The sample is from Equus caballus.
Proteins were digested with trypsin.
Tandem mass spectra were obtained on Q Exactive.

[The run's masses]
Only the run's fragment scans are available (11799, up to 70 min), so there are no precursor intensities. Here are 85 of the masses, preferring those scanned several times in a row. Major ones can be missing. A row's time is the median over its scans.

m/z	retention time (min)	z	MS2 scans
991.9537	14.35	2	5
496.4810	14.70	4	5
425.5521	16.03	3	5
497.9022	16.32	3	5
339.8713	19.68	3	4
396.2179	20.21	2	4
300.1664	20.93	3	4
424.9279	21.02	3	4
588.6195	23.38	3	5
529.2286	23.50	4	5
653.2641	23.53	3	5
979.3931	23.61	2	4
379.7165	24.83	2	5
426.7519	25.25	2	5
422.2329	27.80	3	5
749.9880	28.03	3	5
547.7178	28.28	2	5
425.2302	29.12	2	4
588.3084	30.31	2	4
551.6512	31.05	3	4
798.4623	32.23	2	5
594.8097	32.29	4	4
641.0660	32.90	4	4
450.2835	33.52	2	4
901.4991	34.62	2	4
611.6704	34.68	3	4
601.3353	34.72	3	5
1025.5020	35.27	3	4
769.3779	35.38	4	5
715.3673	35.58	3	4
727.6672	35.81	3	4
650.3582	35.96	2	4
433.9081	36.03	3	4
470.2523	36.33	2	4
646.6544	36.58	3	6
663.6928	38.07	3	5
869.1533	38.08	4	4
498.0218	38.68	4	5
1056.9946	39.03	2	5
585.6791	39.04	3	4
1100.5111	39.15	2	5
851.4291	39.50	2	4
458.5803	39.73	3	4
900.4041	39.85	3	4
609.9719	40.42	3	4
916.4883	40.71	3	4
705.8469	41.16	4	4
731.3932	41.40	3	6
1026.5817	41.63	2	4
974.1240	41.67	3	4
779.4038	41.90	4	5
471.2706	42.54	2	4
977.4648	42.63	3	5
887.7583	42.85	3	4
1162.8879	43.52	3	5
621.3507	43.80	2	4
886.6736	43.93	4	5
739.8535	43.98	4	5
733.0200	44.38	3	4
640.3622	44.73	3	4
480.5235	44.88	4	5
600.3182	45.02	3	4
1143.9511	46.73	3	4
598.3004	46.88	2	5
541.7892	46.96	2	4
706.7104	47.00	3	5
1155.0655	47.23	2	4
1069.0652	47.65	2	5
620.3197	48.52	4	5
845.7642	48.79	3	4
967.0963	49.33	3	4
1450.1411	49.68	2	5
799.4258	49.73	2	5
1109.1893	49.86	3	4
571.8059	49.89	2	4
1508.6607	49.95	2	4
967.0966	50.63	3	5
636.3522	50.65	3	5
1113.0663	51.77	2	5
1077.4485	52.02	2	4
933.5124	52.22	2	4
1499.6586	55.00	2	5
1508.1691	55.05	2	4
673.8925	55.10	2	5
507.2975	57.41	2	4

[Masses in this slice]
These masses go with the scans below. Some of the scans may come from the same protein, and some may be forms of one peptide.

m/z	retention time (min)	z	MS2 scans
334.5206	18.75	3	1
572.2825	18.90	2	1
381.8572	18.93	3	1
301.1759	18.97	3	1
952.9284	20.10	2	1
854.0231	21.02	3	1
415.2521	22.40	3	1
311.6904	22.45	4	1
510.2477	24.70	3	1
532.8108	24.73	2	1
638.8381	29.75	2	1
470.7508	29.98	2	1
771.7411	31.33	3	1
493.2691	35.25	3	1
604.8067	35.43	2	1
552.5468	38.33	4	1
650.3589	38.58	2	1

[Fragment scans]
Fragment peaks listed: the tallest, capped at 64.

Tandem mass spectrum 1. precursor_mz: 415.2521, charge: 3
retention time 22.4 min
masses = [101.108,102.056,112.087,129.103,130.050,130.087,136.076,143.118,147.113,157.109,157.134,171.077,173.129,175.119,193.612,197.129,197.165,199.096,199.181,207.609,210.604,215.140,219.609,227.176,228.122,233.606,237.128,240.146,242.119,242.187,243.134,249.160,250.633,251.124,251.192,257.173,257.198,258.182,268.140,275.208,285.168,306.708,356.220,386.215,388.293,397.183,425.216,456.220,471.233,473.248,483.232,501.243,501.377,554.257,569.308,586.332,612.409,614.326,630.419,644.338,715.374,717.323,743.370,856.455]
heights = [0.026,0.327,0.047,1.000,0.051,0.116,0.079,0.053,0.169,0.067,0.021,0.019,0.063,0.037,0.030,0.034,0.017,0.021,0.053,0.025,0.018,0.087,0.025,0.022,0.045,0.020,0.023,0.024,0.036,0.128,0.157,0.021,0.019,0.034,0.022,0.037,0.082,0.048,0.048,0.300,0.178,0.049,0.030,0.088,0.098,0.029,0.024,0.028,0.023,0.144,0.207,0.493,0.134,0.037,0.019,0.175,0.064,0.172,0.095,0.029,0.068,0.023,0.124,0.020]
Interpreted peaks: y1 +K (147.113); y2 +K (275.208); y3 +I (388.293); y4 +L (501.377); y4²⁺ (251.192); y5 +E (630.419); b2 +RQ (285.168); b3²⁺ +E (207.609); b4 +S (501.243); b4²⁺ (251.124); b5 +L (614.326); b6 +E (743.370); b7 +L (856.455); y1-H2O (129.103); y1-NH3 (130.087); y2-H2O (257.198); y2-NH3 (258.182); y5-H2O (612.409); y5-H2O²⁺ (306.708); b2-NH3 (268.140); b3-NH3 (397.183); b3-NH3²⁺ (199.096); b4-H2O (483.232); b4-H2O²⁺ (242.119); a2 (257.173); a3 (386.215); a4 (473.248); a5 (586.332); a6 (715.374); int LI-CO (199.181); int LE-CO (215.140); int LI (227.176); int IK (242.187); int LE (243.134); int LEL (356.220); K immonium (101.108); E immonium (102.056); R-NH3 immonium (112.087)
Top hit: RQESLELIKK
Match probability: 99%
Source protein: Complement C3 (C3, A0A9L0RG95)

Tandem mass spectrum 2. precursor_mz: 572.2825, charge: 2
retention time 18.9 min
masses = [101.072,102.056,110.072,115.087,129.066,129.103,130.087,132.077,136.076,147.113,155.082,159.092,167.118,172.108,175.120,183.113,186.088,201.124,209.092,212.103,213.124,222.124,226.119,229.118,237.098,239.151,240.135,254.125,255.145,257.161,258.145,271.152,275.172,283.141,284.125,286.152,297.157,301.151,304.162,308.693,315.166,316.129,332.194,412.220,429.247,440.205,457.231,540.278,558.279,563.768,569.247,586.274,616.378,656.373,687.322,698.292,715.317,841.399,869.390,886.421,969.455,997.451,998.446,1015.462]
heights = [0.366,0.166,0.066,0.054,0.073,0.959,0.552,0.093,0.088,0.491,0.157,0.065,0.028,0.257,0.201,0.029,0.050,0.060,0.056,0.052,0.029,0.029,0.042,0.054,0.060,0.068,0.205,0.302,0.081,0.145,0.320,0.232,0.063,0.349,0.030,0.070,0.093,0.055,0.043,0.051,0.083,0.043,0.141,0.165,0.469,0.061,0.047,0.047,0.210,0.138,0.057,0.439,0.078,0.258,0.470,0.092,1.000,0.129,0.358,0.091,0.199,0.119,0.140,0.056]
Interpreted peaks: y1 +K (147.113); y2 +Q (275.172); y3 +G (332.194); y4 +P (429.247); b2 +NR (271.152); b3 +W (457.231); b4 +E (586.274); b5 +E (715.317); b7 +PG (869.390); b8 +Q (997.451); y1-H2O (129.103); y1-NH3 (130.087); y2-H2O (257.161); y2-NH3 (258.145); y3-NH3 (315.166); y4-NH3 (412.220); y5-H2O (540.278); b2-NH3 (254.125); b3-NH3 (440.205); b4-NH3 (569.247); b5-NH3 (698.292); a4 (558.279); a5 (687.322); a7 (841.399); a8 (969.455); parent-NH3²⁺ (563.768); int PG (155.082); int GQ (186.088); int PGQ (283.141); int EPG (284.125); int WE (316.129); Q immonium (101.072); E immonium (102.056); W immonium (159.092); b8 13C (998.446)
Top hit: NRWEEPGQK
Match probability: 99%
Source protein: Complement C3 (C3, A0A9L0RG95)

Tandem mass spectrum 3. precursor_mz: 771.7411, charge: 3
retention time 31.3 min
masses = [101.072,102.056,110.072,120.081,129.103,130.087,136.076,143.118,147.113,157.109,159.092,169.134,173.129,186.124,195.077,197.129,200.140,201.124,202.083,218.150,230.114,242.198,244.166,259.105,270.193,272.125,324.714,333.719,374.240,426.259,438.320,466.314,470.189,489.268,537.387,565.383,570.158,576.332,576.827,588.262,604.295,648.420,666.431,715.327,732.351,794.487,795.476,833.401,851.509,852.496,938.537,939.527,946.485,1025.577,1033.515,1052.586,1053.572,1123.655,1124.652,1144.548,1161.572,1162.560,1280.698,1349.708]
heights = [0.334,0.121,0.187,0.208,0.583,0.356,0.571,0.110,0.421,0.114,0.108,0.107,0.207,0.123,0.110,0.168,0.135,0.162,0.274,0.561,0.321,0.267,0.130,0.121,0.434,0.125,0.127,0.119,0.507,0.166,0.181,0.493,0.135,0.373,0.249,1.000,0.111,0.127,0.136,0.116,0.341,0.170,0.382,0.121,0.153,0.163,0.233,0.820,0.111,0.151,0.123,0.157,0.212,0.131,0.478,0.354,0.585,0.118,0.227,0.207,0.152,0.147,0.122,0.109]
Interpreted peaks: y1 +K (147.113); y2 +A (218.150); y4 +GV (374.240); y5 +D (489.268); y6 +D (604.295); y7 +Q (732.351); y8 +T (833.401); y9 +L (946.485); y10 +S (1033.515); y11 +Q[Deamidated] (1162.560); b2 +RI (270.193); b4 +PV (466.314); b5 +V (565.383); b6 +T (666.431); b6²⁺ (333.719); b7 +Q (794.487); b8 +G (851.509); b8²⁺ (426.259); b9 +S (938.537); b10 +N (1052.586); b11²⁺ +V (576.332); b12 +Q[Deamidated] (1280.698); y1-H2O (129.103); y1-NH3 (130.087); y2-H2O (200.140); y2-NH3 (201.124); y7-NH3 (715.327); y11-H2O (1144.548); b6-H2O (648.420); b6-H2O²⁺ (324.714); b13-H2O (1349.708); a2 (242.198); a4 (438.320); a5 (537.387); int PV-CO (169.134); int PV (197.129); int SN (202.083); int TQ (230.114); int GSN (259.105); int DGV (272.125); Q immonium (101.072)
Top hit: RIPVVTQGSNVQ[Deamidated]SLTQDDGVAK
Match probability: 55%
Not ruled out: RIPVVTQGSN[Deamidated]VQSLTQDDGVAK (confidence 35%); RIPVVTQ[Deamidated]GSNVQSLTQDDGVAK (confidence 10%)
Source protein: Complement C3 (C3, A0A9L0RG95)

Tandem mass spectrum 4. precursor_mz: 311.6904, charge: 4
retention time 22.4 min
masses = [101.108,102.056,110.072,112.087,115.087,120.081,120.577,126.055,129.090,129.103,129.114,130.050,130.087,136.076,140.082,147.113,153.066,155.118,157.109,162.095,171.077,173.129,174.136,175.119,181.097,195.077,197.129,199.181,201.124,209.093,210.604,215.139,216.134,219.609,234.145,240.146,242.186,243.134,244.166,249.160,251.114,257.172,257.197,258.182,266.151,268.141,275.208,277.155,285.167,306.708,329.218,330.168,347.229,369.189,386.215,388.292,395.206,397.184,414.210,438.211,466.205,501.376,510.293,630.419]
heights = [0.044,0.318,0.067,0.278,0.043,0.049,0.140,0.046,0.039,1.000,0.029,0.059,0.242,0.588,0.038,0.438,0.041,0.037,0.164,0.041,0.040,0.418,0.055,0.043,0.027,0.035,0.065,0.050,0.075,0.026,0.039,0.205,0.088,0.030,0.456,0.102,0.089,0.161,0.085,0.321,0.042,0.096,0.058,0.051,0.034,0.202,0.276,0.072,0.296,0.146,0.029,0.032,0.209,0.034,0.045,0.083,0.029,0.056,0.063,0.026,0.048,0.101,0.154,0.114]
The same neutral mass as scan 1, in a different charge state and at about the same time. Recurring here: scan 1's b2, y1, y2, y3, y4 and y5.
Interpreted peaks: y1 +K (147.113); y2 +K (275.208); y3 +I (388.292); y4 +L (501.376); y5 +E (630.419); b2 +RQ (285.167); b3 +E (414.210); y1-H2O (129.103); y1-NH3 (130.087); y2-H2O (257.197); y2-NH3 (258.182); y5-H2O²⁺ (306.708); b2-NH3 (268.141); b3-NH3 (397.184); a1 (129.114); a2 (257.172); a3 (386.215); int ESL (330.168); K immonium (101.108); E immonium (102.056); R-NH3 immonium (112.087)
Top hit: RQESLELIKK
Match probability: 99%
Source protein: Complement C3 (C3, A0A9L0RG95)

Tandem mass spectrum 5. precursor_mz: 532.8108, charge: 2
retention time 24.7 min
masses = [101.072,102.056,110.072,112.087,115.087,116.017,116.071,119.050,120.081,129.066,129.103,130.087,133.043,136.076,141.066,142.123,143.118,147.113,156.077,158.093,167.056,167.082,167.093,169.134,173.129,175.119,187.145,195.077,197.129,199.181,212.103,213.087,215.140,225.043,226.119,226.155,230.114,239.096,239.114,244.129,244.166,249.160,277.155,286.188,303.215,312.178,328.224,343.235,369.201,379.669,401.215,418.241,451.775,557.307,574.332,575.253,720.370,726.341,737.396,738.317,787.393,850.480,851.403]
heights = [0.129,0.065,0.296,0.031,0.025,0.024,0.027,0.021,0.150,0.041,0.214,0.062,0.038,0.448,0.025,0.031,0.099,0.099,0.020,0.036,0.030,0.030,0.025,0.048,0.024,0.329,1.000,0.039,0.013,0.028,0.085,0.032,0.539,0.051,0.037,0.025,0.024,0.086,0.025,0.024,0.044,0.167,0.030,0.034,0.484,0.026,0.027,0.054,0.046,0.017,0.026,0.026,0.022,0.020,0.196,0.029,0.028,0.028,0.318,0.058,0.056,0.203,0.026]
Interpreted peaks: y1 +R (175.119); y2 +K (303.215); y3 +N[Deamidated] (418.241); y5 +GV (574.332); y6 +Y (737.396); y6²⁺ (369.201); y7 +I (850.480); b2 +TL (215.140); b3 +I (328.224); y1-NH3 (158.093); y2-NH3 (286.188); y3-NH3 (401.215); y5-NH3 (557.307); y6-NH3 (720.370); b2-H2O (197.129); a2 (187.145); int N[Deamidated]K (244.129); int IY-CO (249.160); int IY (277.155); R-NH3 immonium (112.087); Y immonium (136.076)
Top hit: TLIYGVN[Deamidated]KR
Match probability: 99%
Source protein: Immmunoglobulin lambda light chain variable region (IGL, A0A0A1E543)

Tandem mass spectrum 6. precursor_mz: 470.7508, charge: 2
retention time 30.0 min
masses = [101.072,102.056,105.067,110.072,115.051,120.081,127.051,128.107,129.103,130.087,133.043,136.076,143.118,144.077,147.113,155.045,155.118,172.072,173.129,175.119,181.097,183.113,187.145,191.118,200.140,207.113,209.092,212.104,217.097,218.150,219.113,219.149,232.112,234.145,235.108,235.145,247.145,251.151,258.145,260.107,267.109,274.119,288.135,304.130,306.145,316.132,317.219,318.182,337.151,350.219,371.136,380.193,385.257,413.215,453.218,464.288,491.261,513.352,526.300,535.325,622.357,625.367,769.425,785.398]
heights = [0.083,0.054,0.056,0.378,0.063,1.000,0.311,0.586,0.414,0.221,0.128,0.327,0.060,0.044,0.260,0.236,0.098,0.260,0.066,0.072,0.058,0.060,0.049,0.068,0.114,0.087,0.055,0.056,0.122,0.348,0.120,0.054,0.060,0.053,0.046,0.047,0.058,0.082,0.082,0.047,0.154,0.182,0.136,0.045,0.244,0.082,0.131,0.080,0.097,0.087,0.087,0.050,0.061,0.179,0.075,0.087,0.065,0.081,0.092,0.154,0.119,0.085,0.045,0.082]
Interpreted peaks: y1 +K (147.113); y2 +A (218.150); y3 +V (317.219); y4 +F (464.288); y5 +A (535.325); y6 +S (622.357); y7 +F (769.425); b2 +GN (172.072); y1-H2O (129.103); y1-NH3 (130.087); y2-H2O (200.140); b2-NH3 (155.045); a2 (144.077); int FSA-H2O (288.135); int FSA (306.145); int AFV (318.182); int FSAF (453.218); F immonium (120.081)
Top hit: GNFSAFVAK
Match probability: 99%
Source protein: Albumin (ALB, P35747)

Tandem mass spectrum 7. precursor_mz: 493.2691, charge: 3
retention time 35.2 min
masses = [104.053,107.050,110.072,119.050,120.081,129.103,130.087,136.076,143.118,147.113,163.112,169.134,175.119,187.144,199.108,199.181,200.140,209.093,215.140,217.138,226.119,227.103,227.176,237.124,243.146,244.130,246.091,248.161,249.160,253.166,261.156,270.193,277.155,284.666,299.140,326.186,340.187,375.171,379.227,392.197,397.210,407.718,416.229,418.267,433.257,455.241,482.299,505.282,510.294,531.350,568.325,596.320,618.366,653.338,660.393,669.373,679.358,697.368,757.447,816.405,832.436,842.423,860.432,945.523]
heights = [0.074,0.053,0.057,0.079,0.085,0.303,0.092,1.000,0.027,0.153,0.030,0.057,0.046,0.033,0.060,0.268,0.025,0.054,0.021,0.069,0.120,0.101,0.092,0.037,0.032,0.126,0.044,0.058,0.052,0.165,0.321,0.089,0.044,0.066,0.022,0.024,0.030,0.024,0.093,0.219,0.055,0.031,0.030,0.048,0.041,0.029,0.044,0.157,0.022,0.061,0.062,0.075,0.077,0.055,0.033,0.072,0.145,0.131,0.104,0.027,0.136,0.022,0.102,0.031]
Interpreted peaks: y1 +K (147.113); y2 +N (261.156); y3 +M (392.197); y4 +I (505.282); y5 +L (618.366); b2 +IR (270.193); b3 +Y (433.257); b4 +Y (596.320); b5 +T (697.368); b6 +Y (860.432); y1-H2O (129.103); y1-NH3 (130.087); y2-H2O (243.146); y2-NH3 (244.130); y3-NH3 (375.171); b2-NH3 (253.166); b3-NH3 (416.229); b5-H2O (679.358); b6-H2O (842.423); a4 (568.325); a5 (669.373); a6 (832.436); int MN (246.091); int YL-CO (249.160); int YL (277.155); M immonium (104.053); Y immonium (136.076)
Top hit: IRYYTYLIMNK
Match probability: 99%
Source protein: Complement C3 (C3, A0A9L0RG95)
Another precursor seems to contribute: ILPELGITK [z=2] - b2 (227.176); y2 (248.161); y4 (418.267); y5 (531.350); y6 (660.393); y7 (757.447)

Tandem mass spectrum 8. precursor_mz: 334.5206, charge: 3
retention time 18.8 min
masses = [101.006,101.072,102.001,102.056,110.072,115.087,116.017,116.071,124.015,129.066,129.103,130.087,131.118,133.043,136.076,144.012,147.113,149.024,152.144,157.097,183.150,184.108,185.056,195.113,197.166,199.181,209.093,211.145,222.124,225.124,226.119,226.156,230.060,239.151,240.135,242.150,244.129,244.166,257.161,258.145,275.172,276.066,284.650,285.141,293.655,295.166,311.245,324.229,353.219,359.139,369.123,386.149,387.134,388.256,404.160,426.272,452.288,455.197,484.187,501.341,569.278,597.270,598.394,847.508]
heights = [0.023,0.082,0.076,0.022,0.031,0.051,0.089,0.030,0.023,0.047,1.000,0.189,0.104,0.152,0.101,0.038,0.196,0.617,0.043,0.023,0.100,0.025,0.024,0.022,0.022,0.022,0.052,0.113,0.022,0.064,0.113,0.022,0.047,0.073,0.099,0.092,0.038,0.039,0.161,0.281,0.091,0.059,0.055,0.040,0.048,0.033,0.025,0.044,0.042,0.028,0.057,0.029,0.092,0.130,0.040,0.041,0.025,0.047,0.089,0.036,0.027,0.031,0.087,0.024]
Interpreted peaks: y1 +K (147.113); y2 +Q (275.172); y3 +L (388.256); y4 +L (501.341); y5 +P (598.394); b2 +C[Carbamidomethyl]D (276.066); b3 +K (404.160); y1-H2O (129.103); y1-NH3 (130.087); y2-H2O (257.161); y2-NH3 (258.145); b3-H2O (386.149); b3-NH3 (387.134); b4-NH3 (484.187); b5-NH3 (597.270); a1 (133.043); int PLL (324.229); int PLLQ (452.288); Q immonium (101.072)
Top hit: C[Carbamidomethyl]DKPLLQK
Match probability: 99%
Source protein: Albumin (ALB, P35747)

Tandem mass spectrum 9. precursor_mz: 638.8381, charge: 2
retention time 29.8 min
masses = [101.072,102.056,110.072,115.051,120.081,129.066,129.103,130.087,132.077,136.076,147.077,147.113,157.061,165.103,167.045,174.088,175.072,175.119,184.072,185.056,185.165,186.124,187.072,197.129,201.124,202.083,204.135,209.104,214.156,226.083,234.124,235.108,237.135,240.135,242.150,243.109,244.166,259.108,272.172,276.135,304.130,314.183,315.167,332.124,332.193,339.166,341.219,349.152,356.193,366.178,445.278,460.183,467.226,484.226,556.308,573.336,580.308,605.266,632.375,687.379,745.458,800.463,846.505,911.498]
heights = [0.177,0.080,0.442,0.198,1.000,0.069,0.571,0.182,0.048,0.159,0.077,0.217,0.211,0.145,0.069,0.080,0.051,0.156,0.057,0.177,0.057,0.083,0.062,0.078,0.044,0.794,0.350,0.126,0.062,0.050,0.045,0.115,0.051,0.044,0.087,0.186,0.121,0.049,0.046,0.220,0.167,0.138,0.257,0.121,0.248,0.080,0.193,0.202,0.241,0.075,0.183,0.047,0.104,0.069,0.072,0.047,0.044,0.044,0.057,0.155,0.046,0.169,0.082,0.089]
Interpreted peaks: y1 +K (147.113); y2 +G (204.135); y3 +Q (332.193); y4 +L (445.278); y5 +Q (573.336); y6 +N (687.379); y7 +L (800.463); b2 +SN (202.083); b3 +F (349.152); y1-H2O (129.103); y1-NH3 (130.087); y2-H2O (186.124); y3-H2O (314.183); y3-NH3 (315.167); y5-NH3 (556.308); y8-NH3 (911.498); b2-H2O (184.072); b2-NH3 (185.056); b3-NH3 (332.124); b4-NH3 (460.183); a2 (174.088); int QL-CO (214.156); int QL (242.150); int NQ (243.109); int FQ (276.135); int QLN (356.193); Q immonium (101.072); F immonium (120.081)
Top hit: SNFQLNQLQGK
Match probability: 99%
Source protein: Serotransferrin (TF, P27425)

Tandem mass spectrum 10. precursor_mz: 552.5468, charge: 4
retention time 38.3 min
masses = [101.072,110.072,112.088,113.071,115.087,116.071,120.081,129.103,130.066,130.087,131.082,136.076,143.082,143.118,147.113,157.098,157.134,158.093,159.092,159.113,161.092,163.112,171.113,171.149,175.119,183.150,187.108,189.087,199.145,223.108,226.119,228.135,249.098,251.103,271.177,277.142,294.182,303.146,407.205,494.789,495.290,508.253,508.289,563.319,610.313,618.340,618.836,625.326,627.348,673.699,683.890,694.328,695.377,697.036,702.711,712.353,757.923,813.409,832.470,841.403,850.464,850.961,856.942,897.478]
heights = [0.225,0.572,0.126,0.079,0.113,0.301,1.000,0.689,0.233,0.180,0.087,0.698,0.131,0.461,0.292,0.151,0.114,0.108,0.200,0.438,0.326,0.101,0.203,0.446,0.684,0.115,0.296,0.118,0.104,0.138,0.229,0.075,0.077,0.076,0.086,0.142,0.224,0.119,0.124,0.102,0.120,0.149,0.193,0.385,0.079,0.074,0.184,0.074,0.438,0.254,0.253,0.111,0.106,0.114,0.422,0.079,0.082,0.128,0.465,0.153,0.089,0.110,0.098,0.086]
Interpreted peaks: y1 +R (175.119); y4 +GYI (508.289); y7 +PQV (832.470); y8²⁺ +R (494.789); y9²⁺ +H (563.319); y10²⁺ +Q (627.348); y11²⁺ +L (683.890); y13²⁺ +WF (850.464); y15³⁺ +YR (673.699); y16³⁺ +S (702.711); b2 +TS (189.087); b4 +YR (508.253); b5 +W (694.328); b6 +F (841.403); b9³⁺ +LQH (407.205); y1-NH3 (158.093); y2-NH3 (271.177); y10-NH3²⁺ (618.836); a2 (161.092); a6 (813.409); int VG-CO (129.103); int VG (157.098); int SY-CO (223.108); int PQ (226.119); int QV (228.135); int SY (251.103); Q immonium (101.072); H immonium (110.072); R-NH3 immonium (112.088); F immonium (120.081); Y immonium (136.076); W immonium (159.092); y8²⁺ 13C (495.290); y13²⁺ 13C (850.961)
Top hit: TSYRWFLQHRPQVGYIR
Match probability: 99%
Source protein: Cartilage oligomeric matrix protein (COMP, F6U3D3)

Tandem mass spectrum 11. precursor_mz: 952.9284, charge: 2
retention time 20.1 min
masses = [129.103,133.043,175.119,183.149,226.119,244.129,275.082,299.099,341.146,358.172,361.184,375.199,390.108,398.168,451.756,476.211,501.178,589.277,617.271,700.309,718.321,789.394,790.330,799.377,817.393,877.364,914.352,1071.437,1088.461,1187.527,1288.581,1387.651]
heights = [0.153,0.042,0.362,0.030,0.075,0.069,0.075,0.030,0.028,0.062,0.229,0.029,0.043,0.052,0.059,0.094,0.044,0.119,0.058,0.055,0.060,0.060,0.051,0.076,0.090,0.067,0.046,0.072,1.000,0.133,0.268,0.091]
Interpreted peaks: y1 +R (175.119); y3 +AD (361.184); y4 +D (476.211); y7 +GQE (790.330); y8 +S (877.364); y10 +PN (1088.461); y11 +V (1187.527); y12 +T (1288.581); y13 +V (1387.651); b2 +KD (244.129); b3 +N (358.172); b5 +C[Carbamidomethyl]V (617.271); b6 +T (718.321); b7 +V (817.393); y10-NH3 (1071.437); b2-H2O (226.119); b3-NH3 (341.146); b4-NH3 (501.178); b6-H2O (700.309); b7-H2O (799.377); a5 (589.277); a7 (789.394); int NC[Carbamidomethyl] (275.082); int DNC[Carbamidomethyl] (390.108); C(cam) immonium (133.043)
Top hit: KDNC[Carbamidomethyl]VTVPNSGQEDADR
Match probability: 99%
Source protein: Cartilage oligomeric matrix protein (COMP, F6U3D3)

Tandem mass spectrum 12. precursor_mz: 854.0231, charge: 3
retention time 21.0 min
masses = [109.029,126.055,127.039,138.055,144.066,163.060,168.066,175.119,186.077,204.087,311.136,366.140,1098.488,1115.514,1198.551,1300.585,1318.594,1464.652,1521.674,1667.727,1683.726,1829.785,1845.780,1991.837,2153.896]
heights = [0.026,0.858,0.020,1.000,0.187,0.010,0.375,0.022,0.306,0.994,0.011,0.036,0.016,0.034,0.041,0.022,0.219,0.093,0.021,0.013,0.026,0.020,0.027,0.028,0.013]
Interpreted peaks: none
Top hit: no reliable match

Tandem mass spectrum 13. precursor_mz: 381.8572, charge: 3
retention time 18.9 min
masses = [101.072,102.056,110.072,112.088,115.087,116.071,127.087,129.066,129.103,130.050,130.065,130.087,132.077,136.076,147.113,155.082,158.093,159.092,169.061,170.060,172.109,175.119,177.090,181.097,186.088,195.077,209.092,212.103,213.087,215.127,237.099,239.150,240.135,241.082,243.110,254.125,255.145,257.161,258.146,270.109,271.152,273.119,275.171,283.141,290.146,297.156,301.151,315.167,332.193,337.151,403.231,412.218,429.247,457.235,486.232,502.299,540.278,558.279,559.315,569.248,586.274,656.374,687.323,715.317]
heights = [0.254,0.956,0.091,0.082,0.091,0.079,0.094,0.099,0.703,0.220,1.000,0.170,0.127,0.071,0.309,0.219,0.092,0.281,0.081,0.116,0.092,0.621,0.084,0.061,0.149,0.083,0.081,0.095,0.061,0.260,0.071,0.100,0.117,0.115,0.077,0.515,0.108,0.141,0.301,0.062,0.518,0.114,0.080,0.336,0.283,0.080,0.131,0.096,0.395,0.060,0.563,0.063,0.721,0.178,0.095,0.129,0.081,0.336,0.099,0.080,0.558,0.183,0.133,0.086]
Same neutral mass as scan 2, at another charge and at about the same time. Recurring here: that scan's b2, b3, b4, b5, y1, y2, y3 and y4.
Interpreted peaks: y1 +K (147.113); y2 +Q (275.171); y3 +G (332.193); y4 +P (429.247); y4²⁺ (215.127); b2 +NR (271.152); b3 +W (457.235); b4 +E (586.274); b5 +E (715.317); y1-H2O (129.103); y1-NH3 (130.087); y2-H2O (257.161); y2-NH3 (258.146); y3-NH3 (315.167); y4-NH3 (412.218); y5-H2O (540.278); b2-NH3 (254.125); b4-NH3 (569.248); a4 (558.279); a5 (687.323); int PGQ (283.141); Q immonium (101.072); E immonium (102.056); R-NH3 immonium (112.088); W immonium (159.092)
Top hit: NRWEEPGQK
Match probability: 99%
Source protein: Complement C3 (C3, A0A9L0RG95)

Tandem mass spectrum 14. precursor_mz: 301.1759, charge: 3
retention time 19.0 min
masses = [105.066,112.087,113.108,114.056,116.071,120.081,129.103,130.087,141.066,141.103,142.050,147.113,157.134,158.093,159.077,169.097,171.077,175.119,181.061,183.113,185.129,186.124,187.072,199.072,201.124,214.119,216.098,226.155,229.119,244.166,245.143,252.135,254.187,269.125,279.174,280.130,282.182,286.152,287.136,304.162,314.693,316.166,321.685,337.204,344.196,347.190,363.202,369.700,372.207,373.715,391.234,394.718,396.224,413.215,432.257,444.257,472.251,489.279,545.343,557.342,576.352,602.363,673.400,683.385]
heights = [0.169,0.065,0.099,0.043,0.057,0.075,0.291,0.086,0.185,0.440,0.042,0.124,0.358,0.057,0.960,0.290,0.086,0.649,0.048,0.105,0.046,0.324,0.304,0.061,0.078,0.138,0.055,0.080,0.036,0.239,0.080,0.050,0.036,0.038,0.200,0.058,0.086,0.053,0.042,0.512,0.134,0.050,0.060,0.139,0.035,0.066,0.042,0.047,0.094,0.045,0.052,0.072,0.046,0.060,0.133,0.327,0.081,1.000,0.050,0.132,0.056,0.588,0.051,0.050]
Interpreted peaks: y1 +R (175.119); y2 +E (304.162); y3 +K[Carbamidomethyl] (489.279); y3²⁺ (245.143); y4 +L (602.363); y5 +A (673.400); y5²⁺ (337.204); y6²⁺ +D (394.718); b2 +LD (229.119); y1-NH3 (158.093); y2-H2O (286.152); y2-NH3 (287.136); y3-NH3 (472.251); a2 (201.124); R-NH3 immonium (112.087)
Top hit: LDALK[Carbamidomethyl]ER
Match probability: 75%
Source protein: Albumin (ALB, P35747), if the peptide is right

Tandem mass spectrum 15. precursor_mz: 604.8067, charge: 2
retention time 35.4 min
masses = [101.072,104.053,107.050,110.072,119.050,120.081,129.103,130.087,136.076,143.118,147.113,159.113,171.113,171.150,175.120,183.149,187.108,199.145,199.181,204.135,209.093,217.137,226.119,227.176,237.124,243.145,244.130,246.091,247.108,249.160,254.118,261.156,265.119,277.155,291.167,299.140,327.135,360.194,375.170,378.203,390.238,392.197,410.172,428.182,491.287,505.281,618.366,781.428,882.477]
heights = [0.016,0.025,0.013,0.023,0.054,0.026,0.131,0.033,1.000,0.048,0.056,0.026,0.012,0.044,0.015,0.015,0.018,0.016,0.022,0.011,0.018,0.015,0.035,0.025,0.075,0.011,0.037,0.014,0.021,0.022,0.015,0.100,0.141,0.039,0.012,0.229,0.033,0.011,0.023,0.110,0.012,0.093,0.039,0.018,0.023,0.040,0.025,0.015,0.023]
Against scan 7, this peptide measures about 269.19 Da lighter. The peaks in common include scan 7's y1, y2, y3, y4 and y5. Moved by the same mass: scan 7's b4 to 327.135 (b2 here), b5 to 428.182 (b3 here).
Interpreted peaks: y1 +K (147.113); y2 +N (261.156); y3 +M (392.197); y4 +I (505.281); y5 +L (618.366); y6 +Y (781.428); y7 +T (882.477); b2 +YY (327.135); b3 +T (428.182); y1-H2O (129.103); y1-NH3 (130.087); y2-H2O (243.145); y2-NH3 (244.130); y3-NH3 (375.170); b3-H2O (410.172); a2 (299.140); int LI-CO (199.181); int LI (227.176); int YT-CO (237.124); int MN (246.091); int YT-H2O (247.108); int YL-CO (249.160); int YT (265.119); int YL (277.155); int TYL-H2O (360.194); int TYL (378.203); int YLI (390.238); int TYLI (491.287); M immonium (104.053); Y immonium (136.076)
Top hit: YYTYLIMNK
Match probability: 99%
Source protein: Complement C3 (C3, A0A9L0RG95)

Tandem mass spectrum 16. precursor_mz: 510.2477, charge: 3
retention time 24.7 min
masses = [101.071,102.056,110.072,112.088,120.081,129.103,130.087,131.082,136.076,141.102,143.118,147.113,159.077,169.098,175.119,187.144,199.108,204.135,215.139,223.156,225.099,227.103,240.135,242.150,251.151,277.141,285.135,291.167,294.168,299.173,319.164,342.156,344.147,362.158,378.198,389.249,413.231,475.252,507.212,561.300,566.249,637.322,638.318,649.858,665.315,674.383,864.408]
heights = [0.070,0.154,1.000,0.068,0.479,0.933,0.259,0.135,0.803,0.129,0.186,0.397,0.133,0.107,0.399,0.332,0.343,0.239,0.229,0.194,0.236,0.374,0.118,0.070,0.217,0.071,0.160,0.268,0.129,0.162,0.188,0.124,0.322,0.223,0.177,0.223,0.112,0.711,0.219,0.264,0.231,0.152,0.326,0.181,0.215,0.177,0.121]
Interpreted peaks: y1 +K (147.113); y2 +G (204.135); y3 +S (291.167); y4 +S (378.198); y5 +P (475.252); y6 +Y (638.318); y8 +PE (864.408); b2 +SH (225.099); b3 +H (362.158); b5 +FG (566.249); b6 +V (665.315); y1-H2O (129.103); y1-NH3 (130.087); b3-H2O (344.147); a6 (637.322); int PE-CO (199.108); int PE (227.103); int HF (285.135); int HFG (342.156); E immonium (102.056); H immonium (110.072); F immonium (120.081); Y immonium (136.076)
Top hit: SHHFGVPEYPSSGK
Match probability: 99%
Source protein: Fibrinogen alpha chain (FGA, A0A3Q2HTG2)

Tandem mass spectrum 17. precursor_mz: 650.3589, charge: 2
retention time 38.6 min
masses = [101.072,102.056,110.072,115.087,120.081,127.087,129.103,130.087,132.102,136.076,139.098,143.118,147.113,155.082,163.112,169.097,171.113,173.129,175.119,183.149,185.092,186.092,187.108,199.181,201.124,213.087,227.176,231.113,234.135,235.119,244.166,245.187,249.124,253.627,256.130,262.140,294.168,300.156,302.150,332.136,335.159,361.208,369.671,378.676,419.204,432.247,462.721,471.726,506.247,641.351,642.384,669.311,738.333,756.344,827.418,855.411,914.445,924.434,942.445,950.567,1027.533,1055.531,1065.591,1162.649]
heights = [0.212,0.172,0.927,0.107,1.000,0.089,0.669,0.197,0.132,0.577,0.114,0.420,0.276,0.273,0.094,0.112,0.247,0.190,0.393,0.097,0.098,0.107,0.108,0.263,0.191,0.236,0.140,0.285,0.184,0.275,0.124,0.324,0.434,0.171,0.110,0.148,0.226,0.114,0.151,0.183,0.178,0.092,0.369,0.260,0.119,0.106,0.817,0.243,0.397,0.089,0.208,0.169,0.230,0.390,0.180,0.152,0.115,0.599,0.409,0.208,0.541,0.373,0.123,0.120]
Interpreted peaks: y1 +L (132.102); y2 +L (245.187); b2 +RH (294.168); b4 +PD (506.247); b5 +Y (669.311); b5²⁺ (335.159); b6 +S (756.344); b6²⁺ (378.676); b7 +V (855.411); b8 +S (942.445); b8²⁺ (471.726); b9 +L (1055.531); y2-H2O (227.176); b6-H2O (738.333); b6-H2O²⁺ (369.671); b7-H2O²⁺ (419.204); b8-H2O (924.434); b8-H2O²⁺ (462.721); a7 (827.418); a8 (914.445); a9 (1027.533); parent-H2O²⁺ (641.351); int SV-H2O (169.097); int SL-CO (173.129); int PD-CO (185.092); int SV (187.108); int SL (201.124); int PD (213.087); int HP (235.119); H immonium (110.072); Y immonium (136.076)
Top hit: RHPDYSVSLLL
Match probability: 99%
Source protein: Albumin (ALB, P35747)

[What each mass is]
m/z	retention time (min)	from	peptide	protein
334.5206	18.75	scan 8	C[Carbamidomethyl]DKPLLQK	ALB
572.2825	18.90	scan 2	NRWEEPGQK	Complement C3 (A0A9L0RG95)
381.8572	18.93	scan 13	NRWEEPGQK	Complement C3 (A0A9L0RG95)
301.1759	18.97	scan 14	LDALK[Carbamidomethyl]ER (uncertain)	ALB, if the peptide is right
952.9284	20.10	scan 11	KDNC[Carbamidomethyl]VTVPNSGQEDADR	COMP
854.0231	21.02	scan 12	unlabelled	-
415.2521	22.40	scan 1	RQESLELIKK	Complement C3 (A0A9L0RG95)
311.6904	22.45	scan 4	RQESLELIKK	Complement C3 (A0A9L0RG95)
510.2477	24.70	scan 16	SHHFGVPEYPSSGK	FGA
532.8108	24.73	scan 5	TLIYGVN[Deamidated]KR	IGL
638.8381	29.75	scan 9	SNFQLNQLQGK	TF
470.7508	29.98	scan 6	GNFSAFVAK	ALB
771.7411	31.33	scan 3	RIPVVTQGSNVQ[Deamidated]SLTQDDGVAK (site uncertain)	Complement C3 (A0A9L0RG95)
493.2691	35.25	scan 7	IRYYTYLIMNK	Complement C3 (A0A9L0RG95)
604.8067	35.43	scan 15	YYTYLIMNK	Complement C3 (A0A9L0RG95)
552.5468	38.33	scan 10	TSYRWFLQHRPQVGYIR	COMP
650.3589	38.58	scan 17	RHPDYSVSLLL	ALB

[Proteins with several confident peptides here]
- Scans 1, 2, 3, 4, 7, 13 and 15: 5 peptides of Complement C3 (C3, A0A9L0RG95). These scans cover residues 459-480, 559-569, 1115-1124 and 1291-1299 of its 1736 residues.
- Scans 6, 8 and 17: 3 peptides of Albumin (ALB, P35747). These scans cover residues 302-309, 360-370 and 572-580 of its 607 residues. Scan 14 may belong here too.
- Scans 10 and 11: 2 peptides of Cartilage oligomeric matrix protein (COMP, F6U3D3). These scans cover residues 293-309 and 684-700 of its 761 residues.